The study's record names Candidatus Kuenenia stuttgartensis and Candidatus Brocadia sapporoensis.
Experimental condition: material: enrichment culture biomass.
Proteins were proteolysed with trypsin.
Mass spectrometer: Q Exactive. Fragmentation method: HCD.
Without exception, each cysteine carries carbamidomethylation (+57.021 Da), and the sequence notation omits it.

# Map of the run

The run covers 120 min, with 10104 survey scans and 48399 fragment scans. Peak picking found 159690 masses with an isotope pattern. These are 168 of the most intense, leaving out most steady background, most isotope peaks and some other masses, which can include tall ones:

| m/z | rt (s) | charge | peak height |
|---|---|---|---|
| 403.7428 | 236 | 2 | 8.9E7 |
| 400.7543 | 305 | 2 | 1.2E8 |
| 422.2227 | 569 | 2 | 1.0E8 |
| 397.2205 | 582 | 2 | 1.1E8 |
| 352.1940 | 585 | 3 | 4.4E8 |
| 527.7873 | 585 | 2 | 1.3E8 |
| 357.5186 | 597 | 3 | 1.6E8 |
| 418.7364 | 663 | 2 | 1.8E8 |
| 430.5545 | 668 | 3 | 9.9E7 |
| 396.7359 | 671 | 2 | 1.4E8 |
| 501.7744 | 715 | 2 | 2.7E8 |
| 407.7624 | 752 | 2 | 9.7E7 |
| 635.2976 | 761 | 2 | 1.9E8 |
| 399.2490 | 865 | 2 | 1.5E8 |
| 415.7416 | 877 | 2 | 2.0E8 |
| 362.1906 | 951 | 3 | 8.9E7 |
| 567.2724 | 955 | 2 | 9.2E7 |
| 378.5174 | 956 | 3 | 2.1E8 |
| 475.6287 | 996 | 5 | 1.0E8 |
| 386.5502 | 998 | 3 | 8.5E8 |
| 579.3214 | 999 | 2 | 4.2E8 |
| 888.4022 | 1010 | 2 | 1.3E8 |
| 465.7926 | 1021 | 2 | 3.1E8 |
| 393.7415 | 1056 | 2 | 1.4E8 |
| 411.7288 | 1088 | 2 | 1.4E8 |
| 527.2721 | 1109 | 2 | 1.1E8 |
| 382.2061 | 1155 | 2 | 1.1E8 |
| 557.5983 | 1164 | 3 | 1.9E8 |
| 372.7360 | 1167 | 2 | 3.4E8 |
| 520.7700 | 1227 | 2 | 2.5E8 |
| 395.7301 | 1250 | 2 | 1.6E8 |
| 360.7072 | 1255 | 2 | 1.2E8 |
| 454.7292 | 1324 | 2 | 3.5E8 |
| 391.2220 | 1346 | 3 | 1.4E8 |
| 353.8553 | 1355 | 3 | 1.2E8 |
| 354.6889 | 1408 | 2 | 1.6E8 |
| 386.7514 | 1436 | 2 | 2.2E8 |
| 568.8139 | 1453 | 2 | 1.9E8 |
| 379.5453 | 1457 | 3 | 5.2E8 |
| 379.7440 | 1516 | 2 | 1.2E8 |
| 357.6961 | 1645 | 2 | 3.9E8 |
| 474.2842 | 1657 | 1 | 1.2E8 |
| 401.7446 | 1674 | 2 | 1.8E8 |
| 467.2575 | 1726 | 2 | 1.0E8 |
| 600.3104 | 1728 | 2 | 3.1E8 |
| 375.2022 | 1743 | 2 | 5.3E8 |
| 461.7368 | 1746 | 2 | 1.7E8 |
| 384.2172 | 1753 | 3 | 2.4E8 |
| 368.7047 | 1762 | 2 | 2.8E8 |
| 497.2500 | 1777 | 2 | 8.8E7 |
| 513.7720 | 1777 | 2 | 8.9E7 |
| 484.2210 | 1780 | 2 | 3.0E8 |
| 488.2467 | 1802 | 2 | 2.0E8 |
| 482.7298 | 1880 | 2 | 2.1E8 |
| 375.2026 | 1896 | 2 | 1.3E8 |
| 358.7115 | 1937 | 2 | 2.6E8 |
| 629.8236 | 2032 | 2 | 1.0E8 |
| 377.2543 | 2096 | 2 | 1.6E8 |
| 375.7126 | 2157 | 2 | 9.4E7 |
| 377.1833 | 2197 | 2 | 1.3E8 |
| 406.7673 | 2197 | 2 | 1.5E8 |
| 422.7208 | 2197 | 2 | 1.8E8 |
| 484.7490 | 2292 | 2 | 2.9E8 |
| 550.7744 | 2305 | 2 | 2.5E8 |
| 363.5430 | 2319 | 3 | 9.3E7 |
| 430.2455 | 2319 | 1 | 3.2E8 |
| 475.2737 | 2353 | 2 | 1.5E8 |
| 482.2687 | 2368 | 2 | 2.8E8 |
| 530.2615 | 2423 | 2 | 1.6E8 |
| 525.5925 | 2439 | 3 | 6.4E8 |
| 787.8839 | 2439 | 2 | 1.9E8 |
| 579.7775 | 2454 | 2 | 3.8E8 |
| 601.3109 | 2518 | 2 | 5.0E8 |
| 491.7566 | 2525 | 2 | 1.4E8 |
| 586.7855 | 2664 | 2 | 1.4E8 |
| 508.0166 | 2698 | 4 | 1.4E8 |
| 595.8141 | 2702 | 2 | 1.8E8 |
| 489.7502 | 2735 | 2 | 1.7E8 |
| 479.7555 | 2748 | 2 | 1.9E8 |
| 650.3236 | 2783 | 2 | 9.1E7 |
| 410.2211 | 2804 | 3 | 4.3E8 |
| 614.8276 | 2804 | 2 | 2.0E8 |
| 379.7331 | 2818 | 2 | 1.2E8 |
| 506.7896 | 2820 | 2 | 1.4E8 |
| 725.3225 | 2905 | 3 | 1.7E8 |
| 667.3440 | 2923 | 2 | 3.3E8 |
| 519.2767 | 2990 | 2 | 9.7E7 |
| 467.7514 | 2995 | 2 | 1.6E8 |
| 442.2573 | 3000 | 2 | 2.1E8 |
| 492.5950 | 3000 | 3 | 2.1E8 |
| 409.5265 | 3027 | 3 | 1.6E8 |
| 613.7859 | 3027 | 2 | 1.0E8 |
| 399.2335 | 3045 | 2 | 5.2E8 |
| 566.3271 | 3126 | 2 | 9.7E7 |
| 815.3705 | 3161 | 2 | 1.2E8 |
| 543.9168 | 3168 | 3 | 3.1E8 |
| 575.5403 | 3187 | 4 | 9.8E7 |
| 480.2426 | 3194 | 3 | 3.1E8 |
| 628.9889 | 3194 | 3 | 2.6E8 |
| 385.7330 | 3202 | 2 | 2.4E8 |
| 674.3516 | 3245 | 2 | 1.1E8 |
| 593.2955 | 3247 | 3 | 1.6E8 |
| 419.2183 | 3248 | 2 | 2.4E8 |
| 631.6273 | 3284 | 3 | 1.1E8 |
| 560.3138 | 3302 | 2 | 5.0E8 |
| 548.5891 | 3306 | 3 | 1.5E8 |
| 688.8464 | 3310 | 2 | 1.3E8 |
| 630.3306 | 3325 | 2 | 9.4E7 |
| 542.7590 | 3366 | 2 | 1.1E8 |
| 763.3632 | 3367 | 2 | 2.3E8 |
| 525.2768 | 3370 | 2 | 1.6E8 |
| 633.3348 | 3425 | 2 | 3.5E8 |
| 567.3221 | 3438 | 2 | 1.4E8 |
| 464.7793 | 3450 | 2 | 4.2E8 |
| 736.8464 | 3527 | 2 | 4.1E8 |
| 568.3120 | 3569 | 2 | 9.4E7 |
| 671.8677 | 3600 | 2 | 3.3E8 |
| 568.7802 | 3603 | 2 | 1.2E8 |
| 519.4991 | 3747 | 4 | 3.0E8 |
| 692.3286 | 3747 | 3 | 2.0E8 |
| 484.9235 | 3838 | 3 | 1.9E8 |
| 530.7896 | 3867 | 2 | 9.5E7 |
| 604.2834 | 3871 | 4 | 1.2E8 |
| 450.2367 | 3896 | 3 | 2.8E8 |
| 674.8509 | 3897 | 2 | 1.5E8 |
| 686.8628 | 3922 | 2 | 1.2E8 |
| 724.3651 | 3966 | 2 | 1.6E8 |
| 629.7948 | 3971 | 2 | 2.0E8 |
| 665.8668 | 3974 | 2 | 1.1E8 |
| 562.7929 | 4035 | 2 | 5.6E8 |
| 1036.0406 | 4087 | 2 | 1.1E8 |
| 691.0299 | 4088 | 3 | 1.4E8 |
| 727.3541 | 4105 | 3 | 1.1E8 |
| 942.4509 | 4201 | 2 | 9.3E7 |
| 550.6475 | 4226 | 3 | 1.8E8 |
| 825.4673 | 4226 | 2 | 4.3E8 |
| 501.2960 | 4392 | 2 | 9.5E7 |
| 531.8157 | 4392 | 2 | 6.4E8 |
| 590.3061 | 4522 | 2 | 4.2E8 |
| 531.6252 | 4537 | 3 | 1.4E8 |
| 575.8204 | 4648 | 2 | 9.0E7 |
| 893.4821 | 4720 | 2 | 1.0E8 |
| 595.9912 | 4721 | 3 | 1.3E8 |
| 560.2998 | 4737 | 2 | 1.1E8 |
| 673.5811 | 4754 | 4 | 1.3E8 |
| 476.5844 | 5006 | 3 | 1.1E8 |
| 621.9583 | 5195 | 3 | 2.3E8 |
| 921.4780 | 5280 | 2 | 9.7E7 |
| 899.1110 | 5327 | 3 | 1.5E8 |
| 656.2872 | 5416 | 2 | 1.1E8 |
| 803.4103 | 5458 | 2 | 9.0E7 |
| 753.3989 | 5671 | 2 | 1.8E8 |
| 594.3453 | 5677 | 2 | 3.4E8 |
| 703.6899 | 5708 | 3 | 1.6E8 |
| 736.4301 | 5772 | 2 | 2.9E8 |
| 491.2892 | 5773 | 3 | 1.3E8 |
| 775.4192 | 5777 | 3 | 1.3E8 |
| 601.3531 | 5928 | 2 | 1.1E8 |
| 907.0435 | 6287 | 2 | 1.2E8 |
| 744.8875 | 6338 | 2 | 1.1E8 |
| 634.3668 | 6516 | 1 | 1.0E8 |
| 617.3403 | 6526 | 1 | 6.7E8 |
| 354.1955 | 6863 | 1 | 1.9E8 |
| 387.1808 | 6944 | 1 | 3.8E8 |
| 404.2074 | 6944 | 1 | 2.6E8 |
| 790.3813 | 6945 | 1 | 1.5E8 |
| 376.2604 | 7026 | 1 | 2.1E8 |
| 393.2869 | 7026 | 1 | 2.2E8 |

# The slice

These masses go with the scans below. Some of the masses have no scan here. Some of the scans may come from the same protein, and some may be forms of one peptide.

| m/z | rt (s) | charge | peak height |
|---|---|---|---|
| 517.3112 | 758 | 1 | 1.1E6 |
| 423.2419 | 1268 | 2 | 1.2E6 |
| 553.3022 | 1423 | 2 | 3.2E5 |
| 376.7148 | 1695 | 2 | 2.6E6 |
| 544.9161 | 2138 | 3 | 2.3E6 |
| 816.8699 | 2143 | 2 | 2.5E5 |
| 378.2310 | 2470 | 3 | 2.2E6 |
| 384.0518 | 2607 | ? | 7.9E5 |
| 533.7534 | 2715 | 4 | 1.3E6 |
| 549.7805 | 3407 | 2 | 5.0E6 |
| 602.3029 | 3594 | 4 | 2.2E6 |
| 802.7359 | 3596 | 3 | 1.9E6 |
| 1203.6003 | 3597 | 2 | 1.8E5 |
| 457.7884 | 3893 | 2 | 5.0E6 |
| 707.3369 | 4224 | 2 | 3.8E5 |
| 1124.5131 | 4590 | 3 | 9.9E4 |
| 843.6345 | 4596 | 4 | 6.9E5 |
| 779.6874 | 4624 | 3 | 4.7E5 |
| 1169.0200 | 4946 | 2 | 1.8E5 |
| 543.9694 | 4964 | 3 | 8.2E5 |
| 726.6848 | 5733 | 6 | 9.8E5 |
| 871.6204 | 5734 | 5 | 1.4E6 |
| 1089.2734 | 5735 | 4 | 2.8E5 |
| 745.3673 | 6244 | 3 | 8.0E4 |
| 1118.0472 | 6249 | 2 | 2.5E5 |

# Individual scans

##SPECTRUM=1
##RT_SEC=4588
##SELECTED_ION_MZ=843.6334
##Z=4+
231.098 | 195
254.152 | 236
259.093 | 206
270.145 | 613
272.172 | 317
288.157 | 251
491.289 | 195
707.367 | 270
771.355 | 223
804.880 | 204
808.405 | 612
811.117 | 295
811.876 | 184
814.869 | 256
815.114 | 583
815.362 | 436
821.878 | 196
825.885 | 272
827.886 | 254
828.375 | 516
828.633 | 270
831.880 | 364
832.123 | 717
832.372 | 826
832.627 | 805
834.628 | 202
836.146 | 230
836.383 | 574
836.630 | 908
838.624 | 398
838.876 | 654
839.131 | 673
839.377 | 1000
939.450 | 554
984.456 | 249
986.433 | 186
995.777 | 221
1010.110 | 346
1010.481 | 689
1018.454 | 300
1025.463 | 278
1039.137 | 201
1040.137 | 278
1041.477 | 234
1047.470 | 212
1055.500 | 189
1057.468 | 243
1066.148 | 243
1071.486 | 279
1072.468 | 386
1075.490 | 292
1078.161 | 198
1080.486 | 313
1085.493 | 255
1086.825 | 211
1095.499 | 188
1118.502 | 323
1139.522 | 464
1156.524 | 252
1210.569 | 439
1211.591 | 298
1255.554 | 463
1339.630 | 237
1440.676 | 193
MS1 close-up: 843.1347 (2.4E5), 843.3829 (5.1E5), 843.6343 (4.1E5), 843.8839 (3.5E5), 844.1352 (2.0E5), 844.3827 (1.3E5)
Peptide candidates:
1) SSIATVLETSHDSDVEEETEAEAMTSESKEK picked at isotope +2 (prob. 0.90)
Source protein: Sec translocon accessory complex subunit YajC (KsCSTR_05340, Q1Q040, Kuenenia stuttgartiensis)
Assigned peaks: 270.15 is b3-18 | 288.16 is b3 | 491.29 is y4 | 707.37 is y6 | 808.41 is y7 | 836.38 is b16^2+ | 838.62 is parent-18^4+ | 838.88 is parent-17^4+ | 839.13 is parent-17^4+ isotope | 839.38 is parent-17^4+ 2nd isotope | 939.45 is y8 | 1010.48 is y9 | 1071.49 is b20-18^2+ | 1080.49 is b20^2+ | 1139.52 is y10 | 1210.57 is y11 | 1339.63 is y12 | 1440.68 is y13

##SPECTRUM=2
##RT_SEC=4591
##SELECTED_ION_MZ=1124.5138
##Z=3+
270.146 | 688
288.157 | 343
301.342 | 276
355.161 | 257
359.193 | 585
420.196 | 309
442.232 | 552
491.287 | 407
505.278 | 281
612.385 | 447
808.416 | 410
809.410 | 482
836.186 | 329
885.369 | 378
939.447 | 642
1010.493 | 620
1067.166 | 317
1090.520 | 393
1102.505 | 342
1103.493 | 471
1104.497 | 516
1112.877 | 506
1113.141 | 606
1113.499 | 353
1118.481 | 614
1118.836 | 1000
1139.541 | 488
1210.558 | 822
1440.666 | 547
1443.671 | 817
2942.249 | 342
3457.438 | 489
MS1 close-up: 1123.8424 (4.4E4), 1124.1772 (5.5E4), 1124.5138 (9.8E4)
Peptide candidates:
1) SSIATVLETSHDSDVEEETEAEAMTSESKEK picked at isotope +2 (prob. 0.90)
Source protein: Sec translocon accessory complex subunit YajC (KsCSTR_05340, Q1Q040, Kuenenia stuttgartiensis)
Assigned peaks: 270.15 is b3-18 | 288.16 is b3 | 359.19 is b4 | 442.23 is b5-18 | 491.29 is y4 | 808.42 is y7 | 939.45 is y8 | 1010.49 is y9 | 1139.54 is y10 | 1210.56 is y11 | 1440.67 is y13 | 1443.67 is b14

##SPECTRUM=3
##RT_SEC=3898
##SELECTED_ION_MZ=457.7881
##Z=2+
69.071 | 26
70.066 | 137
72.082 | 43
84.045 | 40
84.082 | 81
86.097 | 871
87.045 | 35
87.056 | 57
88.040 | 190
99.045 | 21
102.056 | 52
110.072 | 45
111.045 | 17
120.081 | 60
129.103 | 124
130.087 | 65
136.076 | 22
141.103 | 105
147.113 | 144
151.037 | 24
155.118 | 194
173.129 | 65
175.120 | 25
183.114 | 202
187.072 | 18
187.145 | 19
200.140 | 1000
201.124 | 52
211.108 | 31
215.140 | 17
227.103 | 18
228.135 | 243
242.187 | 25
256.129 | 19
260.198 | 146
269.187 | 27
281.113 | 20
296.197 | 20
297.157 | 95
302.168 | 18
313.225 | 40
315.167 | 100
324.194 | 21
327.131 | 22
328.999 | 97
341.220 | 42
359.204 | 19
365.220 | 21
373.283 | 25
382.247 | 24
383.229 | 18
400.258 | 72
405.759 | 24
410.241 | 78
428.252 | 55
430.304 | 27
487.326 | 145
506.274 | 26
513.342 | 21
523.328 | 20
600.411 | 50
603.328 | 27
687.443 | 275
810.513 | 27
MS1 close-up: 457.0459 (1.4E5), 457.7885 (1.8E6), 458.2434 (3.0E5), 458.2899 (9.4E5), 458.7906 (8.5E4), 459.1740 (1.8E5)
Peptide candidates:
1) NISIGGLLK (prob. 0.99)
Source protein: Exported protein (KsCSTR_12640, Q1Q0F7, Kuenenia stuttgartiensis)
Assigned peaks: 84.08 is imm(K-17) | 86.10 is imm(L/I) | 87.06 is a1 | 129.10 is y1-18 | 130.09 is y1-17 | 147.11 is y1 | 173.13 is int. IS-28 | 183.11 is int. IS-18 | 200.14 is a2 | 201.12 is int. IS | 211.11 is b2-17 | 228.14 is b2 | 242.19 is y2-18 | 260.20 is y2 | 297.16 is b3-18 | 315.17 is b3 | 341.22 is int. IGGL | 373.28 is y3 | 400.26 is a4 | 410.24 is b4-18 | 428.25 is b4 | 430.30 is y4 | 487.33 is y5 | 600.41 is y6 | 687.44 is y7

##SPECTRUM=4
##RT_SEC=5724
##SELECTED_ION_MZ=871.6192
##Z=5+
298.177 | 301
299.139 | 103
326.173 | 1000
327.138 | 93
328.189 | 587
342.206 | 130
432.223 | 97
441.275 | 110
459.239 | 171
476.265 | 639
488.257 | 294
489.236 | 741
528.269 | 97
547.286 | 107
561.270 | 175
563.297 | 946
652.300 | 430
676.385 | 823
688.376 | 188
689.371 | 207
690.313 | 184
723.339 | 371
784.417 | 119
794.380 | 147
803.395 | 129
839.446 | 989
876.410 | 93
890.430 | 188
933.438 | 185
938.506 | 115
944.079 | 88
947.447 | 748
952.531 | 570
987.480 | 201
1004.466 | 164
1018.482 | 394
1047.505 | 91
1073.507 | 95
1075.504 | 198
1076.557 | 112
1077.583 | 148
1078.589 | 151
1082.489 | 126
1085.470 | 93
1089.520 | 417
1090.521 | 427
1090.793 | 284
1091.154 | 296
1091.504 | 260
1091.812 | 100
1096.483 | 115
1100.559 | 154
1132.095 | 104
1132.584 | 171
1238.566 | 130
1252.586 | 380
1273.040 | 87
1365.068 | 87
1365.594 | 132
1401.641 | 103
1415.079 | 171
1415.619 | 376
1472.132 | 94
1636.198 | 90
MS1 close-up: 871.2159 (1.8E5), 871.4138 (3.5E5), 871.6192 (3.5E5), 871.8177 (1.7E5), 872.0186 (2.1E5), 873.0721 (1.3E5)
Peptide candidates:
1) VDIITESNFLHLTKDEDEHHHDEDDSGGTILYLSPGFR picked at isotope +2 (prob. 0.55)
Source protein: Exported protein (KsCSTR_12640, Q1Q0F7, Kuenenia stuttgartiensis), if the peptide is right
Assigned peaks: 298.18 is int. LSP | 328.19 is b3 | 342.21 is int. DII | 441.28 is b4 | 459.24 is y4-17 | 476.27 is y4 | 563.30 is y5 | 676.39 is y6 | 839.45 is y7 | 952.53 is y8 | 1096.48 is b29^3+

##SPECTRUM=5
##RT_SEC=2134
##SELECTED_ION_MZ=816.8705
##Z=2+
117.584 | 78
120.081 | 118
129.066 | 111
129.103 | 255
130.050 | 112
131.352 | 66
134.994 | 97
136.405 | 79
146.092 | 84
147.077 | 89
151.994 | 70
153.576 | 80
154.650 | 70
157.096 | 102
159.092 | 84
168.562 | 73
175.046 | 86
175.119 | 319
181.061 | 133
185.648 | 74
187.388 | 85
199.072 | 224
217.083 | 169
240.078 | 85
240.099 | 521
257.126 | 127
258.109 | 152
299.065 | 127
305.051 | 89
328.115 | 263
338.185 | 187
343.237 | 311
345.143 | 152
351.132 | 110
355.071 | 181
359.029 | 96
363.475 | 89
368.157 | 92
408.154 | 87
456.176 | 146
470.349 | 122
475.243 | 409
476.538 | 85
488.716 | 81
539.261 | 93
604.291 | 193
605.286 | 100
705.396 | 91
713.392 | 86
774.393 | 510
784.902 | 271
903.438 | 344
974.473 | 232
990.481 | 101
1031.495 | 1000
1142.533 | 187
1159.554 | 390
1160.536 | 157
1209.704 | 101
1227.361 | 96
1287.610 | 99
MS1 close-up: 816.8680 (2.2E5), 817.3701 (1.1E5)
Peptide candidates:
1) ESEQQGAEGLEHYR (prob. 0.99)
Source protein: Exported protein (KsCSTR_12640, Q1Q0F7, Kuenenia stuttgartiensis)
Assigned peaks: 129.07 is int. GA | 175.12 is y1 | 199.07 is b2-18 | 217.08 is b2 | 240.10 is int. EQ-18 | 257.13 is int. QQ | 258.11 is int. EQ | 328.12 is b3-18 | 338.19 is y2 | 345.14 is int. SEQ | 456.18 is b4-18 | 475.24 is y3 | 604.29 is y4 | 774.39 is y6 | 903.44 is y7 | 974.47 is y8 | 1031.50 is y9 | 1142.53 is y10-17 | 1159.55 is y10 | 1287.61 is y11

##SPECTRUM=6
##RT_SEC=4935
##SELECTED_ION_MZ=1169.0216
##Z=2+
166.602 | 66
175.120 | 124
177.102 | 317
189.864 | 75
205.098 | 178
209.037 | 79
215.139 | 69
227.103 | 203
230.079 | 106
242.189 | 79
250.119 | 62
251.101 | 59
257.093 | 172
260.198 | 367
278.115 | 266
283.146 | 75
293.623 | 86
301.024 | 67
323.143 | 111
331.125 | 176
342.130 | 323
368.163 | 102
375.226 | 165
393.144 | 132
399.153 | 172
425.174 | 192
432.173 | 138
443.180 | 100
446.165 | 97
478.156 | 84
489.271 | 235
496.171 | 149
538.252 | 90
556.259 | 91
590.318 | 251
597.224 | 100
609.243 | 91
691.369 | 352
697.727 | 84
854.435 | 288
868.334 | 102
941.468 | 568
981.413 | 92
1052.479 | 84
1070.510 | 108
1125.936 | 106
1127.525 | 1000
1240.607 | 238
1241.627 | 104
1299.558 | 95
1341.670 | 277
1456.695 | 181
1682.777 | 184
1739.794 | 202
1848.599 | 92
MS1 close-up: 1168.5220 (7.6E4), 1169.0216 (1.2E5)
Peptide candidates:
1) GFYNN(+0.98)GPEDTIGESYTTNDLK picked at isotope +1 (prob. 0.75)
2) GFYN(+0.98)NGPEDTIGESYTTNDLK picked at isotope +1 (prob. 0.15)
Source protein: Exported protein (KsCSTR_12640, Q1Q0F7, Kuenenia stuttgartiensis)
Assigned peaks (first sequence): 177.10 is a2 | 205.10 is b2 | 215.14 is int. TI | 227.10 is int. PE | 230.08 is int. NN(+0.98) | 242.19 is y2-18 | 250.12 is int. YN-28 | 260.20 is y2 | 278.12 is int. YN | 331.13 is int. TND | 342.13 is int. PED | 368.16 is b3 | 375.23 is y3 | 393.14 is int. YNN(+0.98) | 399.15 is int. N(+0.98)GPE | 432.17 is int. TTND | 443.18 is int. PEDT | 489.27 is y4 | 590.32 is y5 | 597.22 is b5 | 691.37 is y6 | 854.44 is y7 | 941.47 is y8 | 1052.48 is y9-18 | 1070.51 is y9 | 1127.53 is y10 | 1240.61 is y11 | 1341.67 is y12 | 1456.70 is y13 | 1682.78 is y15 | 1739.79 is y16

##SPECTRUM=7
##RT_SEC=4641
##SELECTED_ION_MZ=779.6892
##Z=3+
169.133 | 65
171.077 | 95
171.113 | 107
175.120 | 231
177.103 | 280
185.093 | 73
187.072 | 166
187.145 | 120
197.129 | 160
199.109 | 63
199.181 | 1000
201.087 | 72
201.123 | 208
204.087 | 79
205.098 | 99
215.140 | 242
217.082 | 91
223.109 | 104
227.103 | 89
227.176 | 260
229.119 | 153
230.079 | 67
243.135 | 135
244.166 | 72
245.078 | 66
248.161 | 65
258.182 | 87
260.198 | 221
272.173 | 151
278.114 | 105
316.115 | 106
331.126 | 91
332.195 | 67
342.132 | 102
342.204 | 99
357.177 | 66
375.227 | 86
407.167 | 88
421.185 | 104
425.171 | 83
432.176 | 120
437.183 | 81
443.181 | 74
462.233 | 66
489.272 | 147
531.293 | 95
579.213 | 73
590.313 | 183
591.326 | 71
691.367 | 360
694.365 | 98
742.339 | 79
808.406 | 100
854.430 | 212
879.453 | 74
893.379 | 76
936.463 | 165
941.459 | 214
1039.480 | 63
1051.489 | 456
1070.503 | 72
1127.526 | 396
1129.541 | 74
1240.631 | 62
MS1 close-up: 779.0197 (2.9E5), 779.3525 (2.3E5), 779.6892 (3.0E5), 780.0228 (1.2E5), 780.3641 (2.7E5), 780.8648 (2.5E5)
Peptide candidates:
1) GFYNNGPEDTIGESYTTNDLK picked at isotope +2 (prob. 0.90)
2) GFYNN(+0.98)GPEDTIGESYTTNDLK picked at isotope +1 (prob. 0.05)
Source protein: Exported protein (KsCSTR_12640, Q1Q0F7, Kuenenia stuttgartiensis)
Assigned peaks (first sequence): 177.10 is a2 | 205.10 is b2 | 260.20 is y2 | 331.13 is int. TND | 342.13 is int. PED | 375.23 is y3 | 432.18 is int. TTND | 443.18 is int. PEDT | 462.23 is y8-18^2+ | 489.27 is y4 | 579.21 is b5-17 | 590.31 is y5 | 691.37 is y6 | 854.43 is y7 | 941.46 is y8 | 1070.50 is y9 | 1127.53 is y10

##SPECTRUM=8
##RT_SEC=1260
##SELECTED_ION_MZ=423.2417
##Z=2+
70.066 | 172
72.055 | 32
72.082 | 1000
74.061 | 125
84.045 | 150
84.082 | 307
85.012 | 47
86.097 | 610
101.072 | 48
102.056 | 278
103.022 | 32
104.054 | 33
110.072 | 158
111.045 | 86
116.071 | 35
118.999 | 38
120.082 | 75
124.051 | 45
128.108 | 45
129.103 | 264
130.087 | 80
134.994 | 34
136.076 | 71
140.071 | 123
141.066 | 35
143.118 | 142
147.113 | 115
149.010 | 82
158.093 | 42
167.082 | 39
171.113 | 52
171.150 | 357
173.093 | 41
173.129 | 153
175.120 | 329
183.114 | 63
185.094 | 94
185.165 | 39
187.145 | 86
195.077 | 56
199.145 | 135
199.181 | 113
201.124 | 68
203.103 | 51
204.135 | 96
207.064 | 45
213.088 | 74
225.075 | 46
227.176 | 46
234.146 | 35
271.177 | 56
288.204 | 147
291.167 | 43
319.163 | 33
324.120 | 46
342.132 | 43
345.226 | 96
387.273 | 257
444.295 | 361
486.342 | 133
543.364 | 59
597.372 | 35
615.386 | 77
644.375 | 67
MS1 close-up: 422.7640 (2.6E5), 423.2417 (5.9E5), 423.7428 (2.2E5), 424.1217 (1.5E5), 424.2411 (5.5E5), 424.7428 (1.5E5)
Peptide candidates:
1) ETEVVIR (prob. 0.95)
Source protein: Sec translocon accessory complex subunit YajC (KsCSTR_05340, Q1Q040, Kuenenia stuttgartiensis)
Assigned peaks: 72.08 is imm(V) | 74.06 is imm(T) | 84.05 is imm(E-18) | 86.10 is imm(L/I) | 102.06 is a1 | 158.09 is y1-17 | 171.15 is int. VV-28 | 175.12 is y1 | 199.15 is int. VV | 203.10 is a2 | 213.09 is b2-18 | 271.18 is y2-17 | 288.20 is y2 | 342.13 is b3-18 | 387.27 is y3 | 486.34 is y4 | 597.37 is y5-18 | 615.39 is y5

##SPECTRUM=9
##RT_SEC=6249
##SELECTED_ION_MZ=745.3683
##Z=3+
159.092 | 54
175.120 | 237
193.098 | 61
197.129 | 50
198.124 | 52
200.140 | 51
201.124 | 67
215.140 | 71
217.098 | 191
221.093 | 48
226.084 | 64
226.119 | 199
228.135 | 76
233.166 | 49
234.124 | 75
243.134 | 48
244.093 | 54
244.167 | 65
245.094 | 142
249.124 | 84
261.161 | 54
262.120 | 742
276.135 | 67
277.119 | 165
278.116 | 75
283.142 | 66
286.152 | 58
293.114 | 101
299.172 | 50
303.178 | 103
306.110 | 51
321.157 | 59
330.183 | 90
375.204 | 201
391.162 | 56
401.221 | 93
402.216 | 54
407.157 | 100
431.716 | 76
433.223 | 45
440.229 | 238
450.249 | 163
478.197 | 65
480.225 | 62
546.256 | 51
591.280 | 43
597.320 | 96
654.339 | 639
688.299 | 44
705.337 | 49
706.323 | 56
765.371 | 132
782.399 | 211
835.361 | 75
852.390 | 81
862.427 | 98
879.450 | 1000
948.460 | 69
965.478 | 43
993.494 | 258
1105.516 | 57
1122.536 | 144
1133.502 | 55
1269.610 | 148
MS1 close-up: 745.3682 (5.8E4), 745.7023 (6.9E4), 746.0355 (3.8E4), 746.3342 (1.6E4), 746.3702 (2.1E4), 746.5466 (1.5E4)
Peptide candidates:
1) FNLAGGYEIFENPQGFFQR (prob. 0.90)
Source protein: Exported protein (KsCSTR_12640, Q1Q0F7, Kuenenia stuttgartiensis)
Assigned peaks: 175.12 is y1 | 193.10 is int. GY-28 | 198.12 is int. PQ-28 | 200.14 is int. NL-28 | 215.14 is int. EI-28 | 221.09 is int. GY | 226.08 is int. EN-18 | 226.12 is int. PQ | 228.14 is int. NL | 233.17 is int. IF-28 | 234.12 is a2 | 243.13 is int. EI | 244.09 is int. EN | 245.09 is b2-17 | 249.12 is int. FE-28 | 261.16 is int. IF | 262.12 is b2 | 276.14 is int. FQ | 277.12 is int. FE | 278.12 is int. GGY | 283.14 is int. PQG | 286.15 is y2-17 | 293.11 is int. YE | 299.17 is int. NLA | 303.18 is y2 | 375.20 is b3 | 391.16 is int. FEN | 407.16 is int. GGYE | 431.72 is y7-17^2+ | 433.22 is y3-17 | 440.23 is y7^2+ | 450.25 is y3 | 480.23 is int. QGFF | 597.32 is y4 | 654.34 is y5 | 705.34 is b7-18 | 706.32 is b7-17 | 765.37 is y6-17 | 782.40 is y6 | 835.36 is b8-17 | 852.39 is b8 | 862.43 is y7-17 | 879.45 is y7 | 965.48 is b9 | 993.49 is y8 | 1105.52 is y9-17 | 1122.54 is y9 | 1269.61 is y10

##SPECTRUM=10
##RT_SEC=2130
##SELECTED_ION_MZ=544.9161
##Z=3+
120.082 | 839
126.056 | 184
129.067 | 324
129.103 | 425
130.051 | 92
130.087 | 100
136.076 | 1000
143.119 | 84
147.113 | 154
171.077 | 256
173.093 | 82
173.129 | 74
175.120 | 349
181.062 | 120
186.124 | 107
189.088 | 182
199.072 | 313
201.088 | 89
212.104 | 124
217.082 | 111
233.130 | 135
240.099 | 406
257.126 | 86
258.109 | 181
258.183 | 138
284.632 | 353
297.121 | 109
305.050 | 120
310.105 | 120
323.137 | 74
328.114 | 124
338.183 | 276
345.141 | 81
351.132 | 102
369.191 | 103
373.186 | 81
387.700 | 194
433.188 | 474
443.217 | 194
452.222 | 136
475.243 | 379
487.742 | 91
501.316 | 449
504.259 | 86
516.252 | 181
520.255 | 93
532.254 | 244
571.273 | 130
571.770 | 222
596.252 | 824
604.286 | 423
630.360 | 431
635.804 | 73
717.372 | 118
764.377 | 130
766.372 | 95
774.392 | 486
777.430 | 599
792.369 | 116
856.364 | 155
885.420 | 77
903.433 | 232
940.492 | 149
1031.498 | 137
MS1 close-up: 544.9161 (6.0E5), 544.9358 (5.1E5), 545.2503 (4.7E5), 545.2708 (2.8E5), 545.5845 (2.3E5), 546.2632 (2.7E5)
Same neutral mass as scan 5, at another charge and at about the same time. The peaks in common include scan 5's b2, y1, y2, y3, y4, y6, y7 and y9.
Peptide candidates:
1) ESEQQGAEGLEHYR (prob. 0.99)
Source protein: Exported protein (KsCSTR_12640, Q1Q0F7, Kuenenia stuttgartiensis)
Assigned peaks: 136.08 is imm(Y) | 175.12 is y1 | 189.09 is a2 | 199.07 is b2-18 | 217.08 is b2 | 240.10 is int. GAE-18 | 257.13 is int. QGA | 258.11 is int. GAE | 328.11 is b3-18 | 338.18 is y2 | 345.14 is int. SEQ | 387.70 is y6^2+ | 443.22 is y7-18^2+ | 452.22 is y7^2+ | 475.24 is y3 | 487.74 is y8^2+ | 516.25 is y9^2+ | 571.27 is y10-18^2+ | 571.77 is y10-17^2+ | 604.29 is y4 | 635.80 is y11-17^2+ | 717.37 is y5 | 774.39 is y6 | 885.42 is y7-18 | 903.43 is y7 | 1031.50 is y9

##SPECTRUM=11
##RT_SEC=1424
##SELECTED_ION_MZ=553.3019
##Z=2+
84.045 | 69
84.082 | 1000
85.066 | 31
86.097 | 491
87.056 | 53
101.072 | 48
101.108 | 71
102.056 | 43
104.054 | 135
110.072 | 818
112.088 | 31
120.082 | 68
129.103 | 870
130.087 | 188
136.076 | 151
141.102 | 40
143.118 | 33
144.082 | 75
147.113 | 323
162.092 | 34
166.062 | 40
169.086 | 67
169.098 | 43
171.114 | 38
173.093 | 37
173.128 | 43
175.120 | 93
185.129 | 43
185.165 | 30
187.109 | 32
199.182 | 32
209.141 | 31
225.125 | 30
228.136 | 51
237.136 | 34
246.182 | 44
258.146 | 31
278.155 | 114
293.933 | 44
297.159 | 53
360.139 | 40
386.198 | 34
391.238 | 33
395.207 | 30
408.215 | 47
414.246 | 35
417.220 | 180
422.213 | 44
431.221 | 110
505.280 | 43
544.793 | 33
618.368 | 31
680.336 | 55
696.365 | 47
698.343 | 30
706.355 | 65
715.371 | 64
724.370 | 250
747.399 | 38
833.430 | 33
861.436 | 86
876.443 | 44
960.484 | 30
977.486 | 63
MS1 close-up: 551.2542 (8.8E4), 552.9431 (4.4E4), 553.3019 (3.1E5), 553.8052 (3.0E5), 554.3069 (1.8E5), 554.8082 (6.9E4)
Peptide candidates:
1) KTEEINIMK (prob. 0.99)
Source protein: Exonuclease SbcC (KsCSTR_31370, Q1Q501, Kuenenia stuttgartiensis)
Assigned peaks: 84.05 is imm(E-18) | 84.08 is imm(K-17) | 86.10 is imm(L/I) | 87.06 is imm(N) | 101.11 is a1 | 102.06 is imm(E) | 104.05 is imm(M) | 129.10 is y1-18 | 130.09 is y1-17 | 147.11 is y1 | 278.16 is y2 | 360.14 is int. TEE | 391.24 is y3 | 505.28 is y4 | 544.79 is parent-17^2+ | 618.37 is y5 | 698.34 is b6-17 | 715.37 is b6 | 747.40 is y6 | 876.44 is y7 | 960.48 is y8-17 | 977.49 is y8

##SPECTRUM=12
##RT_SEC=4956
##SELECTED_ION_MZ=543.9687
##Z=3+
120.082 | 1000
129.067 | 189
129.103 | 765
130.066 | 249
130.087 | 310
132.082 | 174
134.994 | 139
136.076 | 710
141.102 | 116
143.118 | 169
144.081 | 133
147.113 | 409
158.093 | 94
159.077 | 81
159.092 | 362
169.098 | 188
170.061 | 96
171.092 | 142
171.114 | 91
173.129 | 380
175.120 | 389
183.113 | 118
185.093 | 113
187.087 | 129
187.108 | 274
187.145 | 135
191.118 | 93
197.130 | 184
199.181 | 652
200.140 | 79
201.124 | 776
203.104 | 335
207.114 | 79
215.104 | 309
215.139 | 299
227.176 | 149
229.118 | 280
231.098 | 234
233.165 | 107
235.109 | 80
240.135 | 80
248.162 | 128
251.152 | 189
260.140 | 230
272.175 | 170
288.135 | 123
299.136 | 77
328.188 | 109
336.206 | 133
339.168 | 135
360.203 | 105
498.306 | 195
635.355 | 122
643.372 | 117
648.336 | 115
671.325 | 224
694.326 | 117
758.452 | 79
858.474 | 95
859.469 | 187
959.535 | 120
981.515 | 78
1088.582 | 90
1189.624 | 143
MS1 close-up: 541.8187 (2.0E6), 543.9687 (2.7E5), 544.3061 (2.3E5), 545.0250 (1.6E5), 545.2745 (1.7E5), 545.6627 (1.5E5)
Peptide candidates:
1) VDIITESNFLHLTK (prob. 0.99)
Source protein: Exported protein (KsCSTR_12640, Q1Q0F7, Kuenenia stuttgartiensis)
Assigned peaks: 120.08 is imm(F) | 129.10 is y1-18 | 130.09 is y1-17 | 147.11 is y1 | 187.11 is a2 | 215.10 is b2 | 248.16 is y2 | 328.19 is b3 | 498.31 is y4 | 959.54 is y8 | 1088.58 is y9 | 1189.62 is y10

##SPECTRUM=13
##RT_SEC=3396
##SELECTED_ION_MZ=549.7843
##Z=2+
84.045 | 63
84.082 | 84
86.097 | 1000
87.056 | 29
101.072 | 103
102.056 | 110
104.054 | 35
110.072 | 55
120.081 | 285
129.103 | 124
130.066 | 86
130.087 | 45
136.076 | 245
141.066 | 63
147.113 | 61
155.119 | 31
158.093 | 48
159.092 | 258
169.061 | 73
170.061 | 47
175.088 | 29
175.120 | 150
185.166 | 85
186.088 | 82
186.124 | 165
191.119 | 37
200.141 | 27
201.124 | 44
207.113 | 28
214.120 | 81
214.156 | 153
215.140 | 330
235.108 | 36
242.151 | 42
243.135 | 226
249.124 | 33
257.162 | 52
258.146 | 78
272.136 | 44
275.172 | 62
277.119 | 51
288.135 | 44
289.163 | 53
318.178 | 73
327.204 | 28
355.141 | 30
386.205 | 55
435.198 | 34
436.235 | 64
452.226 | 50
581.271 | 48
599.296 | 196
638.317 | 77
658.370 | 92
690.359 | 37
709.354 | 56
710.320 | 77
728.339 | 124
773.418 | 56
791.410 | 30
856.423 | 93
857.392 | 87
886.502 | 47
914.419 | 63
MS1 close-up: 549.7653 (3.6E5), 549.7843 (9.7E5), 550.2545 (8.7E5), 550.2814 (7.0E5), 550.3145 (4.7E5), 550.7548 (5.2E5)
Peptide candidates:
1) IEFASFEQK (prob. 0.90)
Source protein: Exported protein (KsCSTR_12640, Q1Q0F7, Kuenenia stuttgartiensis)
Assigned peaks: 84.05 is imm(E-18) | 84.08 is imm(K-17) | 86.10 is imm(L/I) | 101.07 is imm(Q) | 102.06 is imm(E) | 120.08 is imm(F) | 129.10 is y1-18 | 130.09 is y1-17 | 147.11 is y1 | 215.14 is a2 | 243.14 is b2 | 257.16 is y2-18 | 258.15 is y2-17 | 275.17 is y2 | 386.21 is y3-18 | 638.32 is y5 | 709.35 is y6 | 856.42 is y7

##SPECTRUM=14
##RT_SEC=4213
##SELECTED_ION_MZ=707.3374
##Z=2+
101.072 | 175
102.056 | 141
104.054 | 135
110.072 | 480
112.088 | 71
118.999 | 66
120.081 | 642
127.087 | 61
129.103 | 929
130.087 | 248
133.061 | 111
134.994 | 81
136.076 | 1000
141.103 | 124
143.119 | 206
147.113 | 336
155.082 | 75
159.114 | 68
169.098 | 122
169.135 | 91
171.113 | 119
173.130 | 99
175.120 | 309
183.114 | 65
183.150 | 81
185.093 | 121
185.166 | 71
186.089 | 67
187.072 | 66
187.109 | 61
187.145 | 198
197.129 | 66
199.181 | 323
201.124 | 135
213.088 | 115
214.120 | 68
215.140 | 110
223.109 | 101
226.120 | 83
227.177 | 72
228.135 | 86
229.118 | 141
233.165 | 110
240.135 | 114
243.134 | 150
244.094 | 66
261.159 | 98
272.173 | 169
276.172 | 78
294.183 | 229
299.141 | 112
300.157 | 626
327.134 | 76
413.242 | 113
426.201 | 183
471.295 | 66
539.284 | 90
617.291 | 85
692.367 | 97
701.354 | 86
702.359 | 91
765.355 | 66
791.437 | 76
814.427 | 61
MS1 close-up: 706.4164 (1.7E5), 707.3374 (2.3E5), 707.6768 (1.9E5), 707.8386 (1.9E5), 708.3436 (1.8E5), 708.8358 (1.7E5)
Peptide candidates:
1) YSDQEVEQFIR (prob. 0.45)
Source protein: Uncharacterized protein (kustc0627, Q1PVX3, Kuenenia stuttgartiensis), if the peptide is right
Assigned peaks: 101.07 is imm(Q) | 102.06 is imm(E) | 112.09 is imm(R-17) | 120.08 is imm(F) | 136.08 is imm(Y) | 175.12 is y1 | 223.11 is a2 | 617.29 is y10-17^2+ | 692.37 is y5 | 791.44 is y6

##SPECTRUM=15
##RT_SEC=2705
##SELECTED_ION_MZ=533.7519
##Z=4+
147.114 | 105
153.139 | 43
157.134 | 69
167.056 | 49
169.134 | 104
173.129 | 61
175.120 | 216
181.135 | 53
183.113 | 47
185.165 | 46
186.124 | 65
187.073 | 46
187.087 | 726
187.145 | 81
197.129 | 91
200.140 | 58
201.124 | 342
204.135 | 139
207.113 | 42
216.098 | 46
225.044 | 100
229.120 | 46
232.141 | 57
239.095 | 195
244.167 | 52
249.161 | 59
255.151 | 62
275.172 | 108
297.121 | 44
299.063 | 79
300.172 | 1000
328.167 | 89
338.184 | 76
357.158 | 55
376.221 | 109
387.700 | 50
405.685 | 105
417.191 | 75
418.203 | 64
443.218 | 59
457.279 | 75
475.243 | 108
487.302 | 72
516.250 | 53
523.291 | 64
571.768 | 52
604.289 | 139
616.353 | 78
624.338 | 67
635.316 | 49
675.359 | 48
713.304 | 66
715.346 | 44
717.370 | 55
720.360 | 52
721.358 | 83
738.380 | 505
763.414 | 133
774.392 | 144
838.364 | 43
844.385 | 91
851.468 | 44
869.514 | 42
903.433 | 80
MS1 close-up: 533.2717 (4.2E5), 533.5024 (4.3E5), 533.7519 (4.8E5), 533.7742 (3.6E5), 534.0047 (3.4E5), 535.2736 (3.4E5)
Peptide candidates:
1) DLNRESEQQGAEGLEHYR picked at isotope +1 (prob. 0.90)
Source protein: Exported protein (KsCSTR_12640, Q1Q0F7, Kuenenia stuttgartiensis)
Assigned peaks: 175.12 is y1 | 201.12 is a2 | 229.12 is b2 | 338.18 is y2 | 387.70 is y6^2+ | 443.22 is y7-18^2+ | 475.24 is y3 | 516.25 is y9^2+ | 571.77 is y10-17^2+ | 604.29 is y4 | 715.35 is b6 | 717.37 is y5 | 774.39 is y6 | 844.39 is b7 | 903.43 is y7

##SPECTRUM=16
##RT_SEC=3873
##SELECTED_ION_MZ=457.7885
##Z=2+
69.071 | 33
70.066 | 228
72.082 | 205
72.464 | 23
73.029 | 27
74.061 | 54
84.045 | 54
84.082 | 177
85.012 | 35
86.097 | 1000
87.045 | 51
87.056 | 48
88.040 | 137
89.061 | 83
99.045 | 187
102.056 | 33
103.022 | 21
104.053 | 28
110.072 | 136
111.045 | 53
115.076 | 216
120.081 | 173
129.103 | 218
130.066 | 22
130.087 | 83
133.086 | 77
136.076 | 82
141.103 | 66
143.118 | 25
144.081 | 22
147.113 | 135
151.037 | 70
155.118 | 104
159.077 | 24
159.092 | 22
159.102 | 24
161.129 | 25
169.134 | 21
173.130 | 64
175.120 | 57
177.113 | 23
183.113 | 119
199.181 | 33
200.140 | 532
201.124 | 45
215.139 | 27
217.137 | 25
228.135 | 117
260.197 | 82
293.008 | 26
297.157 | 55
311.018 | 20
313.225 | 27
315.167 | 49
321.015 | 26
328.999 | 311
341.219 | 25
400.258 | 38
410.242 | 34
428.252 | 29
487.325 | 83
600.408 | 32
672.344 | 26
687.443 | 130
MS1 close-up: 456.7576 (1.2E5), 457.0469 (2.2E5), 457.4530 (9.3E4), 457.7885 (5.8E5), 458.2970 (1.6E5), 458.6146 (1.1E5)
The same precursor as scan 3 and at about the same time. Recurring here: scan 3's b2, b3, b4, y1, y2, y5, y6 and y7.
Peptide candidates:
1) NISIGGLLK (prob. 0.99)
Source protein: Exported protein (KsCSTR_12640, Q1Q0F7, Kuenenia stuttgartiensis)
Assigned peaks: 84.08 is imm(K-17) | 86.10 is imm(L/I) | 87.06 is a1 | 129.10 is y1-18 | 130.09 is y1-17 | 147.11 is y1 | 200.14 is a2 | 228.14 is b2 | 260.20 is y2 | 297.16 is b3-18 | 315.17 is b3 | 341.22 is int. IGGL | 400.26 is a4 | 410.24 is b4-18 | 428.25 is b4 | 487.33 is y5 | 600.41 is y6 | 687.44 is y7

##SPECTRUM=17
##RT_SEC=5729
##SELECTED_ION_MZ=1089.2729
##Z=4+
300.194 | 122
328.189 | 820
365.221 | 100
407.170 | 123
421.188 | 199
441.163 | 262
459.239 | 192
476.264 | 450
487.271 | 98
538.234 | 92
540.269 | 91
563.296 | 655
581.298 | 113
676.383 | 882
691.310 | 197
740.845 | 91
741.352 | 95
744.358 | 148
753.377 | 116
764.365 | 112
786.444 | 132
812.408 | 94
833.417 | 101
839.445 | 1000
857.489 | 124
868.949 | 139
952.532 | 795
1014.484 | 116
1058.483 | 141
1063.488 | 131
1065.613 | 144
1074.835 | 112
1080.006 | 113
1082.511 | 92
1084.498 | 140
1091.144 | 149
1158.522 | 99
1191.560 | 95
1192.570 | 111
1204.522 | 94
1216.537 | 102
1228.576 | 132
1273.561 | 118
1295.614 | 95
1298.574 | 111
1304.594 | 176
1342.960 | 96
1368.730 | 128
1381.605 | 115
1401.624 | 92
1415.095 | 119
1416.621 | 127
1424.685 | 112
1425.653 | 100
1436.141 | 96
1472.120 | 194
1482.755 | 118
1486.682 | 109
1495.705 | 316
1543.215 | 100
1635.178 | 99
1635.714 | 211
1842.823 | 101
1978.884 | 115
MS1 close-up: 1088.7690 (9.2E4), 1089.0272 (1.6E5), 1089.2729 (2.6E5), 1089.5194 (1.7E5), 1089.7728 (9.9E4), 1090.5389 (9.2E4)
Peptide candidates:
1) VDIITESNFLHLTKDEDEHHHDEDDSGGTILYLSPGFR picked at isotope +2 (prob. 0.75)
2) VDIITESN(+0.98)FLHLTKDEDEHHHDEDDSGGTILYLSPGFR picked at isotope +1 (prob. 0.10)
Source protein: Exported protein (KsCSTR_12640, Q1Q0F7, Kuenenia stuttgartiensis)
Assigned peaks (first sequence): 300.19 is a3 | 328.19 is b3 | 459.24 is y4-17 | 476.26 is y4 | 563.30 is y5 | 676.38 is y6 | 839.45 is y7 | 952.53 is y8 | 1058.48 is y19^2+ | 1065.61 is y9 | 1084.50 is parent-17^4+ | 1191.56 is y21^2+ | 1304.59 is y34^3+ | 1482.76 is y14 | 1635.71 is b29-17^2+

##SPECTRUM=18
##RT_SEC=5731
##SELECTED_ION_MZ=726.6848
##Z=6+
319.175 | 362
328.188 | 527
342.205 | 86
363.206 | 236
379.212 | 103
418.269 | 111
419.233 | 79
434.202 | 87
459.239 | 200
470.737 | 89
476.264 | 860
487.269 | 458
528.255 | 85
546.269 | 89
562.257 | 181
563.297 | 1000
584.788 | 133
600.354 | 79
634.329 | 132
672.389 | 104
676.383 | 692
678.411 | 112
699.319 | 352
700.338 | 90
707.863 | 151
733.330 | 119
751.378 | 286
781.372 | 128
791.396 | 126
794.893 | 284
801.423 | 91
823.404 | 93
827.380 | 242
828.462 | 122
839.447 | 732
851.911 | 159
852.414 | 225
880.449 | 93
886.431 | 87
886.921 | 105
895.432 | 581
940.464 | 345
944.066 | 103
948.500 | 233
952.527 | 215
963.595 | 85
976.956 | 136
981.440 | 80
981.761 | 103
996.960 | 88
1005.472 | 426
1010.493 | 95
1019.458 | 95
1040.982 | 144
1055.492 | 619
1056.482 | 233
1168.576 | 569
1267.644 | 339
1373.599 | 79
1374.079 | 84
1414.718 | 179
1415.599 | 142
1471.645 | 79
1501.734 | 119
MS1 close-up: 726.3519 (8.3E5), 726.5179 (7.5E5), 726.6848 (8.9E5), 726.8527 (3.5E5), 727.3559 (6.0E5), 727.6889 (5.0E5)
Peptide candidates:
1) VDIITESNFLHLTKDEDEHHHDEDDSGGTILYLSPGFR picked at isotope +3 (prob. 0.55)
Source protein: Exported protein (KsCSTR_12640, Q1Q0F7, Kuenenia stuttgartiensis), if the peptide is right
Assigned peaks: 328.19 is b3 | 342.21 is int. DII | 379.21 is y3 | 459.24 is y4-17 | 476.26 is y4 | 546.27 is y5-17 | 563.30 is y5 | 676.38 is y6 | 839.45 is y7 | 952.53 is y8

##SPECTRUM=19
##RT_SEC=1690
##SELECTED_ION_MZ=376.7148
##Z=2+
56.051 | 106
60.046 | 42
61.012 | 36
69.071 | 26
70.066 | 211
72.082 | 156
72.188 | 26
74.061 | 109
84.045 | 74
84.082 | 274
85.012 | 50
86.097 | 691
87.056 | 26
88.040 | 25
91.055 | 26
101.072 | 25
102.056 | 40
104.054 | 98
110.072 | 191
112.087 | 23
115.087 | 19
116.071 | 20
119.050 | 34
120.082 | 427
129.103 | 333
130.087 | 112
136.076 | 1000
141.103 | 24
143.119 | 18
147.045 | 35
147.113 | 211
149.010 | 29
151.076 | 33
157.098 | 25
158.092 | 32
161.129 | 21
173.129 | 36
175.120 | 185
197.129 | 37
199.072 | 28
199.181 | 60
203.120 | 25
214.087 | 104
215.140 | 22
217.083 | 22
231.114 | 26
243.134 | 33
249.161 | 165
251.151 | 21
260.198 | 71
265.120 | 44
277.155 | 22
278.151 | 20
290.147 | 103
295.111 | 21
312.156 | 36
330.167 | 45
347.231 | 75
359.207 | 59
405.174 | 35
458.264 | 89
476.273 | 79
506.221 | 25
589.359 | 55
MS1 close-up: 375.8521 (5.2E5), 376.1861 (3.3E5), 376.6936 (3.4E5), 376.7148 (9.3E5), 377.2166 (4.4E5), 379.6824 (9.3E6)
Peptide candidates: not identified

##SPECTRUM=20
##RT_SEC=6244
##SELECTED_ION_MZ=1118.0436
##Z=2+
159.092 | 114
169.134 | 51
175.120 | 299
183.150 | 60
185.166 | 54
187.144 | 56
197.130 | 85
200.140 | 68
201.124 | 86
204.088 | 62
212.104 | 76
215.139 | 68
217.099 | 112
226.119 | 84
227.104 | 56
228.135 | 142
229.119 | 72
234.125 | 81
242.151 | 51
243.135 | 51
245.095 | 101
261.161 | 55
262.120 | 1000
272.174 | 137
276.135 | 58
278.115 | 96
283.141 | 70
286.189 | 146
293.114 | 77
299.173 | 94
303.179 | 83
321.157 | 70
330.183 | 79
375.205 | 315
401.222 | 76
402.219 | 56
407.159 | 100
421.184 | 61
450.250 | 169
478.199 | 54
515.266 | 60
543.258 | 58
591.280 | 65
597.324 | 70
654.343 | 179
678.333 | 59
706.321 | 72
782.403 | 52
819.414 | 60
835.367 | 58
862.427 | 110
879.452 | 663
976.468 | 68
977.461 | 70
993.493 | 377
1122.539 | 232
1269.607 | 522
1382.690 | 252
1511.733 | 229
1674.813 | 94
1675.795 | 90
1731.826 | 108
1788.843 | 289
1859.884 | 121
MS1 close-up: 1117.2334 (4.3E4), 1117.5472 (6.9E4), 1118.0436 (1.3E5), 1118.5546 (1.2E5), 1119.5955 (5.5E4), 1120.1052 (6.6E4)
Peptide candidates:
1) FNLAGGYEIFENPQGFFQR picked at isotope +1 (prob. 0.99)
Source protein: Exported protein (KsCSTR_12640, Q1Q0F7, Kuenenia stuttgartiensis)
Assigned peaks: 175.12 is y1 | 200.14 is int. NL-28 | 212.10 is int. NP | 215.14 is int. EI-28 | 226.12 is int. PQ | 228.14 is int. NL | 234.13 is a2 | 242.15 is int. LAG | 243.14 is int. EI | 245.10 is b2-17 | 261.16 is int. IF | 262.12 is b2 | 276.14 is int. FQ | 278.12 is int. GGY | 283.14 is int. PQG | 293.11 is int. YE | 299.17 is int. NLA | 303.18 is y2 | 375.21 is b3 | 407.16 is int. GGYE | 450.25 is y3 | 543.26 is b6-17 | 597.32 is y4 | 654.34 is y5 | 706.32 is b7-17 | 782.40 is y6 | 835.37 is b8-17 | 862.43 is y7-17 | 879.45 is y7 | 976.47 is y8-17 | 993.49 is y8 | 1122.54 is y9 | 1269.61 is y10 | 1382.69 is y11 | 1511.73 is y12 | 1674.81 is y13 | 1731.83 is y14 | 1788.84 is y15 | 1859.88 is y16

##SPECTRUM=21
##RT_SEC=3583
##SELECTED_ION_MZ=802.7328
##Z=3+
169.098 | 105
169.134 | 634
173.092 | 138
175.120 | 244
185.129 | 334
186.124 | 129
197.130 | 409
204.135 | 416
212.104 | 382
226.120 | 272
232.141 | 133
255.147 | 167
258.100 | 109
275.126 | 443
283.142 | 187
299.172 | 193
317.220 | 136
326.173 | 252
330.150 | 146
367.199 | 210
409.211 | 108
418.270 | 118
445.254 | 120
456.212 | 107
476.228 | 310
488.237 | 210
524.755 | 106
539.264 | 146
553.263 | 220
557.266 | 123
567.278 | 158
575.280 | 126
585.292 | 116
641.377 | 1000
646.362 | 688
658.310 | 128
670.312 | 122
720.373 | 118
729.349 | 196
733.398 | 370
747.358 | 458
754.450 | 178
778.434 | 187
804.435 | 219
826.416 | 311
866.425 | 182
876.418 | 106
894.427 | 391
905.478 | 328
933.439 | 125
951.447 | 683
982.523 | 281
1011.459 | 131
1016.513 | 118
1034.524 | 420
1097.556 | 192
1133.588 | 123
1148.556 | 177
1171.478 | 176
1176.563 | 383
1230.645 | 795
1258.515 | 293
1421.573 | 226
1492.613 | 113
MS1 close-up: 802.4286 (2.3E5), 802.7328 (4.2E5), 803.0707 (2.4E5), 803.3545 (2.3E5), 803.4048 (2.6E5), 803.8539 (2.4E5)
Peptide candidates:
1) HHGGVSTAFGPGAPVETASPMTLGK (prob. 0.99)
Source protein: Exported protein (KsCSTR_12640, Q1Q0F7, Kuenenia stuttgartiensis)
Assigned peaks: 169.10 is int. AP | 169.13 is int. PV-28 | 173.09 is int. TA | 186.12 is y2-18 | 197.13 is int. PV | 204.14 is y2 | 212.10 is int. GPG | 226.12 is int. PGA | 275.13 is b2 | 283.14 is int. GPGA | 317.22 is y3 | 326.17 is int. PVE | 330.15 is int. PMT | 367.20 is y7^2+ | 418.27 is y4 | 476.23 is b10^2+ | 488.24 is b5 | 524.76 is b11^2+ | 553.26 is b12^2+ | 557.27 is b6-18 | 575.28 is b6 | 585.29 is int. PVETAS | 646.36 is y6 | 658.31 is b7-18 | 729.35 is b8-18 | 733.40 is y7 | 747.36 is b8 | 804.44 is y8 | 866.43 is a9 | 876.42 is b9-18 | 894.43 is b9 | 905.48 is y9 | 933.44 is b10-18 | 951.45 is b10 | 1016.51 is y10-18 | 1034.52 is y10 | 1133.59 is y11 | 1176.56 is b13 | 1230.65 is y12

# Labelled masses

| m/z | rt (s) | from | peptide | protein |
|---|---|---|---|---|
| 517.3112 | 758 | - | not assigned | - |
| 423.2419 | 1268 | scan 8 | ETEVVIR | Sec translocon accessory complex subunit YajC (Q1Q040) |
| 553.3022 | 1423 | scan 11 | KTEEINIMK | Exonuclease SbcC (Q1Q501) |
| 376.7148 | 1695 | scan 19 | not assigned | - |
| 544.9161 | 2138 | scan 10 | ESEQQGAEGLEHYR | Exported protein (Q1Q0F7) |
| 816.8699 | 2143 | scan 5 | ESEQQGAEGLEHYR | Exported protein (Q1Q0F7) |
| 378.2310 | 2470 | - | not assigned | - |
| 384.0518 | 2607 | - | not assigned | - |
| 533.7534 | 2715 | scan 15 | DLNRESEQQGAEGLEHYR picked at isotope +1 | Exported protein (Q1Q0F7) |
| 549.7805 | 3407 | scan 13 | IEFASFEQK | Exported protein (Q1Q0F7) |
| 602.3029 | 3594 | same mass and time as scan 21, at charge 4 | HHGGVSTAFGPGAPVETASPMTLGK | Exported protein (Q1Q0F7) |
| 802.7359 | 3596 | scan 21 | HHGGVSTAFGPGAPVETASPMTLGK | Exported protein (Q1Q0F7) |
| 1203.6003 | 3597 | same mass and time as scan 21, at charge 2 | HHGGVSTAFGPGAPVETASPMTLGK | Exported protein (Q1Q0F7) |
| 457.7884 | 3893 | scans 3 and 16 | NISIGGLLK | Exported protein (Q1Q0F7) |
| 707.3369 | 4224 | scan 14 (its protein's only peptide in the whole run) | YSDQEVEQFIR (only a guess) | Uncharacterized protein (Q1PVX3), if the peptide is right (rests on one peptide) |
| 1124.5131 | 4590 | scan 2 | SSIATVLETSHDSDVEEETEAEAMTSESKEK picked at isotope +2 | Sec translocon accessory complex subunit YajC (Q1Q040) |
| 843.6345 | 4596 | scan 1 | SSIATVLETSHDSDVEEETEAEAMTSESKEK picked at isotope +2 | Sec translocon accessory complex subunit YajC (Q1Q040) |
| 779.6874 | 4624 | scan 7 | GFYNNGPEDTIGESYTTNDLK picked at isotope +2 | Exported protein (Q1Q0F7) |
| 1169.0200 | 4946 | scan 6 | GFYNN(+0.98)GPEDTIGESYTTNDLK picked at isotope +1 (uncertain) | Exported protein (Q1Q0F7) |
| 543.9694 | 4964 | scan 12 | VDIITESNFLHLTK | Exported protein (Q1Q0F7) |
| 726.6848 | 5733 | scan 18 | VDIITESNFLHLTKDEDEHHHDEDDSGGTILYLSPGFR picked at isotope +3 (uncertain) | Exported protein (Q1Q0F7), if the peptide is right |
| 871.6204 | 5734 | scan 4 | VDIITESNFLHLTKDEDEHHHDEDDSGGTILYLSPGFR picked at isotope +2 (uncertain) | Exported protein (Q1Q0F7), if the peptide is right |
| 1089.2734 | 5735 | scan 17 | VDIITESNFLHLTKDEDEHHHDEDDSGGTILYLSPGFR picked at isotope +2 (uncertain) | Exported protein (Q1Q0F7) |
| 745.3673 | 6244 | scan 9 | FNLAGGYEIFENPQGFFQR | Exported protein (Q1Q0F7) |
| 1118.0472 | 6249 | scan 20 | FNLAGGYEIFENPQGFFQR picked at isotope +1 | Exported protein (Q1Q0F7) |

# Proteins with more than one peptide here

- Scans 1, 2 and 8: 2 peptides of Sec translocon accessory complex subunit YajC (KsCSTR_05340, Q1Q040, Kuenenia stuttgartiensis). These scans cover residues 72-78 and 92-122 of its 133 residues.
- Scans 3, 5, 6, 7, 9, 10, 12, 13, 15, 16, 17, 20 and 21: 9 peptides of Exported protein (KsCSTR_12640, Q1Q0F7, Kuenenia stuttgartiensis). These scans cover residues 27-51, 60-68, 137-157, 233-289, 295-303 and 309-326 of its 335 residues. Scans 4 and 18 may belong here too.